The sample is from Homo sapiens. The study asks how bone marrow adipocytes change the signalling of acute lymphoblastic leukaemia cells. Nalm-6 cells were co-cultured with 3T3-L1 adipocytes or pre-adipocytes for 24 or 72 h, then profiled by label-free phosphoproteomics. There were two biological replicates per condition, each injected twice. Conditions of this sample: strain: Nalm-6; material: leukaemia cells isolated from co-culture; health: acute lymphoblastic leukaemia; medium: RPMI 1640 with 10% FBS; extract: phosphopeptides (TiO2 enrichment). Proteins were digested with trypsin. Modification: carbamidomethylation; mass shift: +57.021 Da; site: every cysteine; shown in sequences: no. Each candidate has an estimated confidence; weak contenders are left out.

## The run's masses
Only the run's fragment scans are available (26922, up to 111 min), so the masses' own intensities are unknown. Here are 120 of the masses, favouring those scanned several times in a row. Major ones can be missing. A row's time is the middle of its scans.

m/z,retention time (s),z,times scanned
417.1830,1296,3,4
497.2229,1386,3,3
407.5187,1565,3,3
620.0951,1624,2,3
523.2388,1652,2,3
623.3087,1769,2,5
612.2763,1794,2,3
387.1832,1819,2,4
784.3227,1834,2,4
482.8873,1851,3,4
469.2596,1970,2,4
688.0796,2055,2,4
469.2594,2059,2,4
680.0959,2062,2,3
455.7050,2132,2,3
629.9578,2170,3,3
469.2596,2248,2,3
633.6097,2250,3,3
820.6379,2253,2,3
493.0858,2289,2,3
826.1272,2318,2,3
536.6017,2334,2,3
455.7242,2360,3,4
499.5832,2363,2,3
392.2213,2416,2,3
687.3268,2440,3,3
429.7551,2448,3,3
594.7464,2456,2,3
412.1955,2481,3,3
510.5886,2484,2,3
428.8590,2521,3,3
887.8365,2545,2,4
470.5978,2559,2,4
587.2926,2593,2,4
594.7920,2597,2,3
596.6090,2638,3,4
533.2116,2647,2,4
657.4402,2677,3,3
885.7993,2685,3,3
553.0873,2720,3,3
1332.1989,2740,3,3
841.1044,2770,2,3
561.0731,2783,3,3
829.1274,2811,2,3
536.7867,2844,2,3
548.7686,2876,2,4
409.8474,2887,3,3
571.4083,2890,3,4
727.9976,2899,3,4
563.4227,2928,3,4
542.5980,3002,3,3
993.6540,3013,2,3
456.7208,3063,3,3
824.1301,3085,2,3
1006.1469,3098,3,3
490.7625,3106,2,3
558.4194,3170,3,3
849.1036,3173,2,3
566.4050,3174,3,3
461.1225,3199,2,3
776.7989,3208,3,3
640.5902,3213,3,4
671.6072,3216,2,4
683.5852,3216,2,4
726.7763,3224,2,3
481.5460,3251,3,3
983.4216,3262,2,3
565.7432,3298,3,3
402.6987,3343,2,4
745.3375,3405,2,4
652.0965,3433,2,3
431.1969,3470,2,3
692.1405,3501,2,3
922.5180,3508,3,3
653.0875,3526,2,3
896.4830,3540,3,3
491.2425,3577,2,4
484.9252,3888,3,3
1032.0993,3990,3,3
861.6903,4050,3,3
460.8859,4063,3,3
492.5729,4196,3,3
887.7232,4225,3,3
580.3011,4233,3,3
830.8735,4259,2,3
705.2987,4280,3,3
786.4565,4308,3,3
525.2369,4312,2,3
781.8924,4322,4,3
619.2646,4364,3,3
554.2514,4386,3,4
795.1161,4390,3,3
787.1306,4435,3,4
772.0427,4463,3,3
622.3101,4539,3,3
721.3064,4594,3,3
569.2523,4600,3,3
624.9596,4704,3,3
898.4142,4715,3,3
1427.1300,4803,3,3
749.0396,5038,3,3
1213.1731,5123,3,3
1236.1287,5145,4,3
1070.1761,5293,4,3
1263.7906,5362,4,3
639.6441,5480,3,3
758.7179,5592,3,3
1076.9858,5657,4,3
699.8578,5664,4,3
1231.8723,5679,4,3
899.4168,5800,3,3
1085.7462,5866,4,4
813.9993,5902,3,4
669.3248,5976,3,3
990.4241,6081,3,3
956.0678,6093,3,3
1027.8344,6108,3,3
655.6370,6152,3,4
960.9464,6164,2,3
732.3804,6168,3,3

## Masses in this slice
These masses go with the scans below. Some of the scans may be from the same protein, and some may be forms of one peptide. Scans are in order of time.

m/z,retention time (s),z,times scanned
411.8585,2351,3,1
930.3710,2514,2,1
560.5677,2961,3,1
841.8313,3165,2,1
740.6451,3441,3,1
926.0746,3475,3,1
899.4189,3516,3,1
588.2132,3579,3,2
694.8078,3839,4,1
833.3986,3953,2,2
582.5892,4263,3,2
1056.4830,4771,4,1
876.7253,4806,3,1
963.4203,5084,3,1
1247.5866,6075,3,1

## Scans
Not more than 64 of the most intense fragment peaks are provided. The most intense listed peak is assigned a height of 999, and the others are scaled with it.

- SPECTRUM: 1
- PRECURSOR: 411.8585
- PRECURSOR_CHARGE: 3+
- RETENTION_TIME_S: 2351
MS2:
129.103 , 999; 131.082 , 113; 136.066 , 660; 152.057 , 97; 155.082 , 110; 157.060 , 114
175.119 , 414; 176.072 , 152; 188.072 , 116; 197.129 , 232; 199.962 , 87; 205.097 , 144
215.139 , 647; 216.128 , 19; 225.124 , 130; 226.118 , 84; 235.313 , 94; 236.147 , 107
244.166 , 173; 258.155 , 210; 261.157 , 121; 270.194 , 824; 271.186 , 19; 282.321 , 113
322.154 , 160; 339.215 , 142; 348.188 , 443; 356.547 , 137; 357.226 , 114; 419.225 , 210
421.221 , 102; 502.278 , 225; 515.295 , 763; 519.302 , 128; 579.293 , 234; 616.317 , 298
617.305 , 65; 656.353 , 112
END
Candidate: RLSYNT(+79.97)ASNK - 0.55 / RLS(+79.97)YNTASNK - 0.40
Localization is not certain.
Peaks accounted for, assuming the first:
y2: 261.157
y2^2: 131.082
y3: 348.188
y4: 419.225
b2: 270.194
b3: 357.226
y1-18: 129.103
b3-18: 339.215
b4-18: 502.278
b5-18: 616.317
b5-17: 617.305

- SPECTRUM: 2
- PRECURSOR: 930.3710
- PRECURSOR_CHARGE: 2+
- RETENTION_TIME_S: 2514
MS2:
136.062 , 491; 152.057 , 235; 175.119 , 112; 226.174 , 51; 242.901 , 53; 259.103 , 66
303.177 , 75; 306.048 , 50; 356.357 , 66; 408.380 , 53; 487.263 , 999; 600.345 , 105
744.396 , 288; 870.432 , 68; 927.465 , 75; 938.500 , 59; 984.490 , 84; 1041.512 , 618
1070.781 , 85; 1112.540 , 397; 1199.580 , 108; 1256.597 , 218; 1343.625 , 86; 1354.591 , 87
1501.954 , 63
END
Candidate: GGGSCSGSAGGGGS(+79.97)GSLPSQR - 0.98
Peaks accounted for:
y1: 175.119
y2: 303.177
y4: 487.263
y5: 600.345
y7: 744.396
b4: 259.103
y10-98: 927.465
y11-98: 984.490
y12-98: 1041.512
y13-98: 1112.540
y14-98: 1199.580
y15-98: 1256.597
y16-98: 1343.625

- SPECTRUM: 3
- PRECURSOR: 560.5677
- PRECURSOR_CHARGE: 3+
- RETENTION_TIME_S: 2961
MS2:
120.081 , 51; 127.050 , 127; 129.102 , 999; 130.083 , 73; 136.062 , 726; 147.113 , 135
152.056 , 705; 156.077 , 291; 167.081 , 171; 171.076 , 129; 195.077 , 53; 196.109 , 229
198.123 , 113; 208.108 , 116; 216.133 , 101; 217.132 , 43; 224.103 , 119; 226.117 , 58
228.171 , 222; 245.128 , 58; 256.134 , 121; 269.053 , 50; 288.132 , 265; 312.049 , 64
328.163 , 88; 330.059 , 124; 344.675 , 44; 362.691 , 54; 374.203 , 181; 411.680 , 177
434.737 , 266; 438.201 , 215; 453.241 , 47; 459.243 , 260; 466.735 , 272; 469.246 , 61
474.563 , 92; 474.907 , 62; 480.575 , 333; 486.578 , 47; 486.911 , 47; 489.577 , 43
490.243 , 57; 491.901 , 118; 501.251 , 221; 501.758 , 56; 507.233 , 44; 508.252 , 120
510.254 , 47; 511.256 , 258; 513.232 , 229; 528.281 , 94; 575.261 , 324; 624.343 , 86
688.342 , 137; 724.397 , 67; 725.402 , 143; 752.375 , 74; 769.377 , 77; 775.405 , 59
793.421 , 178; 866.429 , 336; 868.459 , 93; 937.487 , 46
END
Candidate: TS(+79.97)PSKS(+79.97)PFLHSGM(+15.99)K - 0.65 / TS(+79.97)PS(+79.97)KSPFLHSGM(+15.99)K - 0.15 / T(+79.97)SPSKS(+79.97)PFLHSGM(+15.99)K - 0.10
Localization is not certain.
Peaks accounted for, assuming the first:
y1: 147.113
y4: 438.201
y5: 575.261
y5^2: 288.132
y6: 688.342
y6^2: 344.675
y8^2: 466.735
b2: 269.053
y1-18: 129.102
y4-64: 374.203
y5-64^2: 256.134
y6-64: 624.343
y8-64^2: 434.737
y9-98^2: 501.251
b2-98: 171.076
imm. F: 120.081

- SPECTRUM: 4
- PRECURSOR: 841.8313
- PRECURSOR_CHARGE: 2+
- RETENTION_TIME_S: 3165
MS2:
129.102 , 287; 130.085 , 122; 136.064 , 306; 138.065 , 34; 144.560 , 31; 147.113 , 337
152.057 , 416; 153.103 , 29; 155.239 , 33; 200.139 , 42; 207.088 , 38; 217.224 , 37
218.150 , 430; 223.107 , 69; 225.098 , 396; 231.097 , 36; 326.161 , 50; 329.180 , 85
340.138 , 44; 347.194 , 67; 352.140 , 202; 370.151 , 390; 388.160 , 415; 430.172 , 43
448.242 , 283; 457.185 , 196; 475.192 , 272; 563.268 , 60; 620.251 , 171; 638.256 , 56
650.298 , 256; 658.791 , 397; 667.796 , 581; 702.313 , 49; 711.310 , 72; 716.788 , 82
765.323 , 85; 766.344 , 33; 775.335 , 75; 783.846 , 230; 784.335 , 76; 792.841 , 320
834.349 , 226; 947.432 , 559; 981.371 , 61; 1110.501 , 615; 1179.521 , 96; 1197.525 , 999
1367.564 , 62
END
Candidate: YSHSYLS(+79.97)DSDTEAK - 0.99
Peaks accounted for:
y1: 147.113
y2: 218.150
y3: 347.194
y4: 448.242
y5: 563.268
y6: 650.298
y7: 765.323
y12^2: 716.788
b3: 388.160
b4: 475.192
b5: 638.256
y1-18: 129.102
y1-17: 130.085
y2-18: 200.139
y3-18: 329.180
y8-98: 834.349
y9-98: 947.432
y10-98: 1110.501
y11-98: 1197.525
y12-98^2: 667.796
y13-98^2: 711.310
b3-18: 370.151
b4-18: 457.185
b5-18: 620.251
a2: 223.107
parent-98^2: 792.841
internal-SH-18: 207.088
internal-SH: 225.098
internal-TE: 231.097

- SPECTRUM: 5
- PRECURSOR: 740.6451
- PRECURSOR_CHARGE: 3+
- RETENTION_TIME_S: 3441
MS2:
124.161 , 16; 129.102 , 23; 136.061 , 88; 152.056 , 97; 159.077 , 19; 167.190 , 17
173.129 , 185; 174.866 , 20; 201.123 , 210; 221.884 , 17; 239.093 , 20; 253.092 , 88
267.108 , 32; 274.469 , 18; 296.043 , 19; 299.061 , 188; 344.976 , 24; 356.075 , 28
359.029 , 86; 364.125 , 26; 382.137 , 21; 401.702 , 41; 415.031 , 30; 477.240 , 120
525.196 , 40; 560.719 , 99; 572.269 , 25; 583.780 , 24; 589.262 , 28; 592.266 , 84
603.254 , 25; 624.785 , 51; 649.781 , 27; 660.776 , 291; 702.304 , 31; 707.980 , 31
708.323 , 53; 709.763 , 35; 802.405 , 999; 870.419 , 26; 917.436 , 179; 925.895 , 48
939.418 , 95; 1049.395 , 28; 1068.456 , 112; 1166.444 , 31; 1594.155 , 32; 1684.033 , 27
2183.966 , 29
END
Candidate: SLAPDRS(+79.97)DDEHDPLDNTSR - 0.99
Peaks accounted for:
y4: 477.240
y5: 592.266
y7: 802.405
y7^2: 401.702
y8: 917.436
y11^2: 649.781
b2: 201.123
b10: 1166.444
b12^2: 709.763
y16-98^2: 925.895
b9-98: 939.418
b10-98: 1068.456
b11-98^2: 603.254
b12-98^2: 660.776
a2: 173.129
parent-98^3: 707.980
internal-HD: 253.092
internal-EH: 267.108
internal-DEH-18: 364.125
internal-DEH: 382.137

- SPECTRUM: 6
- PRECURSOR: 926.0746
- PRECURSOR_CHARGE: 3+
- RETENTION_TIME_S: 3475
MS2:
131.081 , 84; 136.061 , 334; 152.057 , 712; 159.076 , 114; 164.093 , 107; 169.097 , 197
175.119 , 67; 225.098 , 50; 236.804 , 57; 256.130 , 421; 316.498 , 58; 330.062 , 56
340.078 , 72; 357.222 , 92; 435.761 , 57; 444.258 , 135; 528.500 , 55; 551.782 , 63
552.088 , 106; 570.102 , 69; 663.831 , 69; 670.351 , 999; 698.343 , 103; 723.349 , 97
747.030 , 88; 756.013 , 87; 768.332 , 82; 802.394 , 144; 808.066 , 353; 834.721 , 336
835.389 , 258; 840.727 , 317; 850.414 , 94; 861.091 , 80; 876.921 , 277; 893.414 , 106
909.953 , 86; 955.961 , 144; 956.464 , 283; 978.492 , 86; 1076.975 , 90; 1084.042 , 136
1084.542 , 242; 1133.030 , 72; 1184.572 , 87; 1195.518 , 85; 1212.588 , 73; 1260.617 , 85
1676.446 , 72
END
Candidate: SAPASPNHAGVLSAHSSGAQT(+79.97)PESLS(+79.97)R - 0.60 / SAPASPNHAGVLSAHSSGAQT(+79.97)PES(+79.97)LSR - 0.20
Localization is not certain.
Peaks accounted for, assuming the first:
y1: 175.119
y6: 768.332
b2: 159.076
b3: 256.130
b12^2: 551.782
b14: 1260.617
b19^2: 850.414
y3-98: 357.222
y4-98: 444.258
y6-98: 670.351
y22-98^2: 1133.030
b12-18: 1084.542
b21-98^2: 955.961
a2: 131.081
parent-98^3: 893.414
b21-98^2+i: 956.464

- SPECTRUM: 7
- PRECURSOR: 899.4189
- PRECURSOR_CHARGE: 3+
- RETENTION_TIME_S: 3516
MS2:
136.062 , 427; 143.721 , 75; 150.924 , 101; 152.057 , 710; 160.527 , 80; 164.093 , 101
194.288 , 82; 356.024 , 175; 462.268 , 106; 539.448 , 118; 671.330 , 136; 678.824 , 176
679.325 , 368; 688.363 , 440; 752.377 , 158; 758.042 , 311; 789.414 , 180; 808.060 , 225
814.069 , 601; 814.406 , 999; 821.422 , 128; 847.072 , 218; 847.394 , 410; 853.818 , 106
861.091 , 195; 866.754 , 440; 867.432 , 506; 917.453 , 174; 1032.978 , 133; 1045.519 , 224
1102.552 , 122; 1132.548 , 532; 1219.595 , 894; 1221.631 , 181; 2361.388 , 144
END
Candidate: SAPAS(+79.97)PNHAGVLSAHSSGAQTPESLSR - 0.55 / S(+79.97)APASPNHAGVLSAHSSGAQTPESLSR - 0.25 / SAPASPNHAGVLS(+79.97)AHSSGAQTPESLSR - 0.10
Localization is not certain.
Peaks accounted for, assuming the first:
y4: 462.268
y6: 688.363
y7: 789.414
y8: 917.453
y10: 1045.519
y11: 1132.548
y12: 1219.595
y13^2: 678.824
y16^2: 814.406
y6-17: 671.330
parent-98^3: 866.754

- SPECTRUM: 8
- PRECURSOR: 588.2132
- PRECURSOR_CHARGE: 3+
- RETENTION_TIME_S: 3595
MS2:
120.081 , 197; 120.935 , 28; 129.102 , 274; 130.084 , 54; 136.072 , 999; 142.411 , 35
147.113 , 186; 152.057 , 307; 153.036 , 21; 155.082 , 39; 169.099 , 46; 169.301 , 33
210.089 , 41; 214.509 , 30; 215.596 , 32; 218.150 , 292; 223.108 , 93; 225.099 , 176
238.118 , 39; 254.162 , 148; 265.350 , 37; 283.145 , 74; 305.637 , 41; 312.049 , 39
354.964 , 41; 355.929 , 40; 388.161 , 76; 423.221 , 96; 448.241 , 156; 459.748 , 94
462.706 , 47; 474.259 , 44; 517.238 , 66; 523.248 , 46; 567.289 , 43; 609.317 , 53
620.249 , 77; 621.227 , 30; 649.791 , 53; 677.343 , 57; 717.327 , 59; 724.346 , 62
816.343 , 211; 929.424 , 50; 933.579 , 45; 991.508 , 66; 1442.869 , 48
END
Candidate: YSHS(+79.97)YLS(+79.97)DSDTEAK - 0.30 / YSHSYLS(+79.97)DS(+79.97)DTEAK - 0.30 / YSHS(+79.97)YLSDS(+79.97)DTEAK - 0.15
Localization is not certain.
Peaks accounted for, assuming the first:
y1: 147.113
y2: 218.150
y4: 448.241
b3: 388.161
y1-18: 129.102
y1-17: 130.084
b5-98: 620.249
a2: 223.108

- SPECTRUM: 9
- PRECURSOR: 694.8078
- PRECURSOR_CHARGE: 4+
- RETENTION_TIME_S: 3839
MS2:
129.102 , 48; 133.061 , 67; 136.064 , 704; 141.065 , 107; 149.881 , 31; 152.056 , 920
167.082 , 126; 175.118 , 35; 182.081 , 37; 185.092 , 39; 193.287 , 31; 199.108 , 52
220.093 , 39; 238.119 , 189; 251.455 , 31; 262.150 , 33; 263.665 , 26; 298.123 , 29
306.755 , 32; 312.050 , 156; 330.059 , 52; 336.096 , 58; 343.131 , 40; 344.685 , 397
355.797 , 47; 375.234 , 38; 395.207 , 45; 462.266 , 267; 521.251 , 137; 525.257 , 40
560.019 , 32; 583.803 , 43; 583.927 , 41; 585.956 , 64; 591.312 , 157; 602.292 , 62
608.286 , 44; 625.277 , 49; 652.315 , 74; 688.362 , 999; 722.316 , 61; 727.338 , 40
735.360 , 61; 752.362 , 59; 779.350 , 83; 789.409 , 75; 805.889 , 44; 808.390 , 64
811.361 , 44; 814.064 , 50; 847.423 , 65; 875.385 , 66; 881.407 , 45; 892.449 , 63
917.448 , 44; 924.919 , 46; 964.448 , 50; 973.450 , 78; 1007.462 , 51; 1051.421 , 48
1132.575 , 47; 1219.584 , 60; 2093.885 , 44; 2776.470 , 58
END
Candidate: S(+79.97)APAS(+79.97)PNHAGVLSAHSSGAQTPESLSR - 0.98
Peaks accounted for:
y1: 175.118
y2: 262.150
y3: 375.234
y4: 462.266
y5: 591.312
y6: 688.362
y6^2: 344.685
y7: 789.409
y7^2: 395.207
y12: 1219.584
y18^2: 892.449
b3: 336.096
y16-17^2: 805.889
b2-98: 141.065
b3-98: 238.119

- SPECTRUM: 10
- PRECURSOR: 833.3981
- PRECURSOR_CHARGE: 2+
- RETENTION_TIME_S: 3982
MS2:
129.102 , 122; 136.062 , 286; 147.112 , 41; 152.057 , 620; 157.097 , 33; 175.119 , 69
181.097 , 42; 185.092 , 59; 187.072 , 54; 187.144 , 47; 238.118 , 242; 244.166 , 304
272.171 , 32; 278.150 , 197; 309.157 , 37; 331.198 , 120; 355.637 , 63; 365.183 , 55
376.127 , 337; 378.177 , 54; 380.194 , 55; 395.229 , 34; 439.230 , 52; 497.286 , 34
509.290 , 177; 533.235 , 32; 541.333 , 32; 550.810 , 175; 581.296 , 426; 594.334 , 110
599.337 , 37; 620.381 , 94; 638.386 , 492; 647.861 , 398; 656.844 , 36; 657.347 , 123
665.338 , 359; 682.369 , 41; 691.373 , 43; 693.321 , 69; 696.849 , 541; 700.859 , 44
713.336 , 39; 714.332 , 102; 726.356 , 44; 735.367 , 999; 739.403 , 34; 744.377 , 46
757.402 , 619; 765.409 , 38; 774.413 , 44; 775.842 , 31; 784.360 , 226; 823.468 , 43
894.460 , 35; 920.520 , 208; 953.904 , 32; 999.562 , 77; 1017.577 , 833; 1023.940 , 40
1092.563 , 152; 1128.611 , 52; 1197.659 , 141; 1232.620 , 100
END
Candidate: GESPPT(+79.97)PPGQPPISPK - 0.99
Peaks accounted for:
y1: 147.112
y2: 244.166
y3: 331.198
y5: 541.333
y6: 638.386
y8: 823.468
y9: 920.520
y10: 1017.577
y10^2: 509.290
y13^2: 696.849
b2: 187.072
y1-18: 129.102
y6-18: 620.381
y10-18: 999.562
y11-98^2: 550.810
y12-98: 1197.659
y12-98^2: 599.337
y13-98^2: 647.861
y14-98^2: 691.373
internal-PPT(+79.97): 376.127
internal-PPGQ: 380.194
internal-PPIS: 395.229

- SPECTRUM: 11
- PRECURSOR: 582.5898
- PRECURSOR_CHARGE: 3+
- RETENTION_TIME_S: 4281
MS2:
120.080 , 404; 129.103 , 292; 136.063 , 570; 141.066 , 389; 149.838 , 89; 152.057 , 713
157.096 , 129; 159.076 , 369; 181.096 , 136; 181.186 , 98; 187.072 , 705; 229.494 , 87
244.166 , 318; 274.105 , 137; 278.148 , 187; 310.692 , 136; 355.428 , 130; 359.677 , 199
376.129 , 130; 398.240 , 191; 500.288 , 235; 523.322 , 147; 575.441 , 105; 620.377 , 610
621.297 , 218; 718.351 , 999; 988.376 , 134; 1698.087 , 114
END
Against scan 10, the neutral mass is about 79.97 Da heavier. Shared peaks include scan 10's b2 and y2. Moved by the same mass: that scan's y5 to 621.297, y6 to 718.351.
Candidate: GESPPT(+79.97)PPGQPPIS(+79.97)PK - 0.80 / GES(+79.97)PPTPPGQPPIS(+79.97)PK - 0.05
Localization is not certain.
Peaks accounted for, assuming the first:
y2: 244.166
y5: 621.297
y6: 718.351
y6^2: 359.677
b2: 187.072
b3: 274.105
y1-18: 129.103
y3-98^2: 157.096
y5-98: 523.322
y6-98: 620.377
y6-98^2: 310.692
y10-98^2: 500.288
a2: 159.076
internal-PPT(+79.97): 376.129

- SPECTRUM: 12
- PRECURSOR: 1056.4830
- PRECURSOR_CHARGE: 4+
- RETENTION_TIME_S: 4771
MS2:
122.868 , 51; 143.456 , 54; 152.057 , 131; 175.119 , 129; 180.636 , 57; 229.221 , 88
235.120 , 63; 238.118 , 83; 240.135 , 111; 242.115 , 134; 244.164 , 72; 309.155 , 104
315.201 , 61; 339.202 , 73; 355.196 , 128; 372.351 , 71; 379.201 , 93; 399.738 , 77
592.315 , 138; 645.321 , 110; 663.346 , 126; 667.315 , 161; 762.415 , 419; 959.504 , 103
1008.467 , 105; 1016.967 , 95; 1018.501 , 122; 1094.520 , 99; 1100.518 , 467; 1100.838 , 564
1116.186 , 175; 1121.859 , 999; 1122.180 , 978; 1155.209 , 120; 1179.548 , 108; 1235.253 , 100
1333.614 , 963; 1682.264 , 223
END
Candidate: SGPLS(+79.97)PAAVPGNQMPPRPPSGQSDSIM(+15.99)HPSMNQSSIAQDR - 0.35 / SGPLS(+79.97)PAAVPGNQM(+15.99)PPRPPSGQSDSIMHPSMNQSSIAQDR - 0.25
Localization is not certain.
Peaks accounted for, assuming the first:
y1: 175.119
y9: 1018.501
y12: 1333.614
y12^2: 667.315
y31^2: 1682.264
y31^3: 1121.859
b3: 242.115
b4: 355.196
b7-98: 592.315
b8-98: 663.346
b9-98: 762.415
internal-HP: 235.120
internal-PAA: 240.135
internal-PAAV: 339.202

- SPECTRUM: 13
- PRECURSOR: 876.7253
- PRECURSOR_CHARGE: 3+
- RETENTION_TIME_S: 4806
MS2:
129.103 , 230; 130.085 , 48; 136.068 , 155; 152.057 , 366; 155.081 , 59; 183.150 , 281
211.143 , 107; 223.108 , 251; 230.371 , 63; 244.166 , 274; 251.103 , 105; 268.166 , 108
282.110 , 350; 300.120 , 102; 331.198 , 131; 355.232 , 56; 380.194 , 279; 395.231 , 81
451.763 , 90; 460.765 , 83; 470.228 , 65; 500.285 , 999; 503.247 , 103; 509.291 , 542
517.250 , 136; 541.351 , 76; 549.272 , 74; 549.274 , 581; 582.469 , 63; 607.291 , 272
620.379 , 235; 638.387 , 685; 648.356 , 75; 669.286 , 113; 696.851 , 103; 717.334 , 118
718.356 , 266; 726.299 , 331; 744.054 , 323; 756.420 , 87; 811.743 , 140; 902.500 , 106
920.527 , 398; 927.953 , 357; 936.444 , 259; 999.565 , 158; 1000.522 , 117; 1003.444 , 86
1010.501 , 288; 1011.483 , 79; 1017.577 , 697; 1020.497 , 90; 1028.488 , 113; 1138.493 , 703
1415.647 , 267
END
Compared with scan 10, this peptide measures about 962.37 Da heavier. Recurring here: scan 10's y2, y3, y6, y9, y10, y10^2 and y13^2.
Candidate: DSPLGPCRGES(+79.97)PPT(+79.97)PPGQPPISPK - 0.85
Peaks accounted for:
y2: 244.166
y3: 331.198
y6: 638.387
y9: 920.527
y9^2: 460.765
y10: 1017.577
y10^2: 509.291
y13^2: 696.851
b3: 300.120
b5: 470.228
y1-18: 129.103
y1-17: 130.085
y6-18: 620.379
y9-18: 902.500
y9-18^2: 451.763
y10-18: 999.565
y10-18^2: 500.285
b3-18: 282.110
b6-18: 549.272
b11-98: 1138.493
internal-GP: 155.081
internal-PL-28: 183.150
internal-PL: 211.143
internal-PLG: 268.166
internal-PPGQ: 380.194
internal-PPIS: 395.231

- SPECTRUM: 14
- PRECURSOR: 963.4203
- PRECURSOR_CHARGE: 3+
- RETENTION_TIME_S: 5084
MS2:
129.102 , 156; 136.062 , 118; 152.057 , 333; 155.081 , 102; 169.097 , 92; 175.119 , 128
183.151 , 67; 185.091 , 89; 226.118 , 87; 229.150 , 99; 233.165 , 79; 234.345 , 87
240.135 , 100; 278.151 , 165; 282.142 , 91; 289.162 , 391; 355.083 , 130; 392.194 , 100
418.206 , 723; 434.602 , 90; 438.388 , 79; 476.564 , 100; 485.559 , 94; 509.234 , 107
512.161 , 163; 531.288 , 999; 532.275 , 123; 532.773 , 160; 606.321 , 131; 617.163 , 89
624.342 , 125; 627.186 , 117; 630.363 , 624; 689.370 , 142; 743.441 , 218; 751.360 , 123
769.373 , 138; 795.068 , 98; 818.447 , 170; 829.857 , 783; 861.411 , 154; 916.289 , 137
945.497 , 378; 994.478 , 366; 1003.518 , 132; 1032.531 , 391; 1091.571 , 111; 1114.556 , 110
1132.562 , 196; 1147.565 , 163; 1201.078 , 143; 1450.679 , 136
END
Candidate: LTGPPSAGPGPAEPDS(+79.97)DDDSSDLVIENR - 0.90
Peaks accounted for:
y1: 175.119
y2: 289.162
y3: 418.206
y4: 531.288
y5: 630.363
y6: 743.441
y8: 945.497
y9: 1032.531
y10: 1147.565
b12: 1003.518
b13: 1132.562
y15-98^2: 829.857
b7-18: 606.321
b13-18: 1114.556
internal-GP: 155.081
internal-PA: 169.097
internal-PS: 185.091
internal-AGP: 226.118

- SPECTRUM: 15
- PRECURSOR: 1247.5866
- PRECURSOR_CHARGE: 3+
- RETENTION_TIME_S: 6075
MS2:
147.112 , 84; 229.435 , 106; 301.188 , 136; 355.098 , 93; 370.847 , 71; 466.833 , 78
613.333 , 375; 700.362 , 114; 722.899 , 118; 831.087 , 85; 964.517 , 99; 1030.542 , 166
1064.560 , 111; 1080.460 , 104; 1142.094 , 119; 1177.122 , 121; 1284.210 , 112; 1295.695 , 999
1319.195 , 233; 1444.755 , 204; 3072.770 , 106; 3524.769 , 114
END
Candidate: AMVADNSLYDPESPVTPST(+79.97)PGSPPVSPGPLSPGGTPGK - 0.15 / AMVADNSLYDPES(+79.97)PVTPSTPGSPPVSPGPLSPGGTPGK - 0.15 / AMVADNSLYDPESPVTPSTPGS(+79.97)PPVSPGPLSPGGTPGK - 0.10 / AMVADNSLYDPESPVT(+79.97)PSTPGSPPVSPGPLSPGGTPGK - 0.10
Localization is not certain.
Peaks accounted for, assuming the first:
y1: 147.112
y3: 301.188
y7: 613.333
y8: 700.362
y12: 1064.560
y16: 1444.755
y16^2: 722.899
b10: 1080.460

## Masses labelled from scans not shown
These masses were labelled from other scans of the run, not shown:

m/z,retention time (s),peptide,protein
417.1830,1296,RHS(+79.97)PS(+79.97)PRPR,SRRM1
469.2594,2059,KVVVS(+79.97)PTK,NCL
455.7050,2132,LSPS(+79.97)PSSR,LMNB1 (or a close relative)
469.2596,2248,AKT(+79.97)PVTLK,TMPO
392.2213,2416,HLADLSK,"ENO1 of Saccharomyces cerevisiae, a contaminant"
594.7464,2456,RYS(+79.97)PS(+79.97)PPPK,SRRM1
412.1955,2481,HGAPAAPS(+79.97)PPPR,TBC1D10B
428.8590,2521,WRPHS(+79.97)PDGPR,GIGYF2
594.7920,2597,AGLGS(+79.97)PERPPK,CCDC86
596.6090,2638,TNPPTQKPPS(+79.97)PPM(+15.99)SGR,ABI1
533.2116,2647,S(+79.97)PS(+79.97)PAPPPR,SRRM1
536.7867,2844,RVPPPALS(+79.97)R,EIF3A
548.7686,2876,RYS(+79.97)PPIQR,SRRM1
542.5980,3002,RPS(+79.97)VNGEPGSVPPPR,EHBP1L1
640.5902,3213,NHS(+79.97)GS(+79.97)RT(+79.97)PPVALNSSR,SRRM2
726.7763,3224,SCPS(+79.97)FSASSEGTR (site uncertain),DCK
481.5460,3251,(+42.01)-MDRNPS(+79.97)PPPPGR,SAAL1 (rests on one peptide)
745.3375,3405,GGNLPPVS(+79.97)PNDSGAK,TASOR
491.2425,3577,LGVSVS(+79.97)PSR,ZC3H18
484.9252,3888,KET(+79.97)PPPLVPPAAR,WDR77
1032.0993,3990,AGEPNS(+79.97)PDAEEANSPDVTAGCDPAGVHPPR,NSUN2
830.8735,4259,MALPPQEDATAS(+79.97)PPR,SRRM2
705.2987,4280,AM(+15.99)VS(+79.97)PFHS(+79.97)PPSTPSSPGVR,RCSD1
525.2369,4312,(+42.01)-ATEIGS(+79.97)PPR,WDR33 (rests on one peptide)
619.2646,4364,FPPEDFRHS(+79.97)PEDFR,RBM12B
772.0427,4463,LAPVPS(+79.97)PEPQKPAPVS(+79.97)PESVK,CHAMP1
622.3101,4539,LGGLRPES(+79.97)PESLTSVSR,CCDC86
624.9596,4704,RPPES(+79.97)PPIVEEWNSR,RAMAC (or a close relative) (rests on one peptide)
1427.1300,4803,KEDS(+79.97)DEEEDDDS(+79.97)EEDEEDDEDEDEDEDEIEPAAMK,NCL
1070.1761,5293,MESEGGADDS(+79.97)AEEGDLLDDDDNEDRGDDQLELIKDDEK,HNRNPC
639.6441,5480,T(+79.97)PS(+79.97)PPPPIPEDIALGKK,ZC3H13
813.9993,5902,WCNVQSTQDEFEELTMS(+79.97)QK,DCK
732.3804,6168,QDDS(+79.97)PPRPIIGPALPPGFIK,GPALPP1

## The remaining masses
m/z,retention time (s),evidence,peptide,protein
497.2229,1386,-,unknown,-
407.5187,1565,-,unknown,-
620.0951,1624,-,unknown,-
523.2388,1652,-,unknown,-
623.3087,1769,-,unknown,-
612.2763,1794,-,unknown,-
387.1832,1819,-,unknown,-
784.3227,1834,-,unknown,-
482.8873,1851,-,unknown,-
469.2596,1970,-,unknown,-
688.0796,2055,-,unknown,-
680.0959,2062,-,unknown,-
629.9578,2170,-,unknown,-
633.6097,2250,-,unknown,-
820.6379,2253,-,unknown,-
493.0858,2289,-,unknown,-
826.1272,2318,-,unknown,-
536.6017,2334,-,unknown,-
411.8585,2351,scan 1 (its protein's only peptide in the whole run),RLSYNT(+79.97)ASNK (site uncertain),RPL34 (rests on one peptide)
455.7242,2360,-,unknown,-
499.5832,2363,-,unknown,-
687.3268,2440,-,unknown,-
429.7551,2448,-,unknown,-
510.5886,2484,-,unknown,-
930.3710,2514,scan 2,GGGSCSGSAGGGGS(+79.97)GSLPSQR,CASC3
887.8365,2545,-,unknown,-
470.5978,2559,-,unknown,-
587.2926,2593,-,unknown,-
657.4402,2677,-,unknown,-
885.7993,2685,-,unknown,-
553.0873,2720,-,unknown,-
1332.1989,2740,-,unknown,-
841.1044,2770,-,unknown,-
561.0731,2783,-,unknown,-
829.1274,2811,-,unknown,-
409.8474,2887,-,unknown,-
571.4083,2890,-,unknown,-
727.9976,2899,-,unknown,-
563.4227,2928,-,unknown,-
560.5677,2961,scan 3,TS(+79.97)PSKS(+79.97)PFLHSGM(+15.99)K (site uncertain),ARID1A
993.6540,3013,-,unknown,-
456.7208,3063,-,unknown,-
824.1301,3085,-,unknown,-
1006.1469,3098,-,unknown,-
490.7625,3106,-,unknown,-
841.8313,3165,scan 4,YSHSYLS(+79.97)DSDTEAK,MYO18A
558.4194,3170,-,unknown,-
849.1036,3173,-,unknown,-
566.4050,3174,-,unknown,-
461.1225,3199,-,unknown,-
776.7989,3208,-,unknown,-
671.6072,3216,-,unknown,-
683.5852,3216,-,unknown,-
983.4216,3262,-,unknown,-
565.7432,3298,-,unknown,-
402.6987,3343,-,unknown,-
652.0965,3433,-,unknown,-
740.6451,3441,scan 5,SLAPDRS(+79.97)DDEHDPLDNTSR,MYO18A
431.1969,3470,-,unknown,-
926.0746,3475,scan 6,SAPASPNHAGVLSAHSSGAQT(+79.97)PESLS(+79.97)R (uncertain),"FOXK2, if the peptide is right"
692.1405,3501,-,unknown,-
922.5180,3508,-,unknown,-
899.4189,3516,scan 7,SAPAS(+79.97)PNHAGVLSAHSSGAQTPESLSR (site uncertain),FOXK2
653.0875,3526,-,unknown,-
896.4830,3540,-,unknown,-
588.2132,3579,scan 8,YSHS(+79.97)YLS(+79.97)DSDTEAK (only a guess),"MYO18A, if the peptide is right"
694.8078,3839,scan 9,S(+79.97)APAS(+79.97)PNHAGVLSAHSSGAQTPESLSR,FOXK2
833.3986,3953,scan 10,GESPPT(+79.97)PPGQPPISPK,INPP5D
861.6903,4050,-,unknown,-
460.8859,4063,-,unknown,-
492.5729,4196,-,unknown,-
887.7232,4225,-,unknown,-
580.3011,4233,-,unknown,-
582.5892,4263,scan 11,GESPPT(+79.97)PPGQPPIS(+79.97)PK (site uncertain),INPP5D
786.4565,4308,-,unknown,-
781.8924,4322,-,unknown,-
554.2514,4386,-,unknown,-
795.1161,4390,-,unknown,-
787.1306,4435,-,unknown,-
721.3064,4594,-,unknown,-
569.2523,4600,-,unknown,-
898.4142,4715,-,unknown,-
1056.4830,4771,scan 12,SGPLS(+79.97)PAAVPGNQMPPRPPSGQSDSIM(+15.99)HPSMNQSSIAQDR (only a guess),"ARID1A, if the peptide is right"
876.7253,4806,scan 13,DSPLGPCRGES(+79.97)PPT(+79.97)PPGQPPISPK,INPP5D
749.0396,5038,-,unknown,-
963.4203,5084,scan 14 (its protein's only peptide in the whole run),LTGPPSAGPGPAEPDS(+79.97)DDDSSDLVIENR,PARD6A (rests on one peptide)
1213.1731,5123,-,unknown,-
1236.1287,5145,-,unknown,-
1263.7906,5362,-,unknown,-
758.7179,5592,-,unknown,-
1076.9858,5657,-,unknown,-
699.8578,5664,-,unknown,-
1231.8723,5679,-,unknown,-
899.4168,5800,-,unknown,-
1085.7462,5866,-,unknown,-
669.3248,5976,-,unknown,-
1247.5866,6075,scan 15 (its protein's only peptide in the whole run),AMVADNSLYDPESPVTPST(+79.97)PGSPPVSPGPLSPGGTPGK (only a guess),"RELL1, if the peptide is right (rests on one peptide)"
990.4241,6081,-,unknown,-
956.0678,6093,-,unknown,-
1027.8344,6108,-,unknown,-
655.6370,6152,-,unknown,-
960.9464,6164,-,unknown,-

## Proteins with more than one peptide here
- Scans 4 and 5: 2 peptides of Unconventional myosin-XVIIIa (MYO18A, Q92614). These scans cover residues 2014-2032 and 2035-2048 of its 2054 residues. Scan 8 may belong here too.
- Scans 10, 11 and 13: 2 peptides of Phosphatidylinositol 3,4,5-trisphosphate 5-phosphatase 1 (INPP5D, Q92835). These scans cover residues 950-973 of its 1189 residues.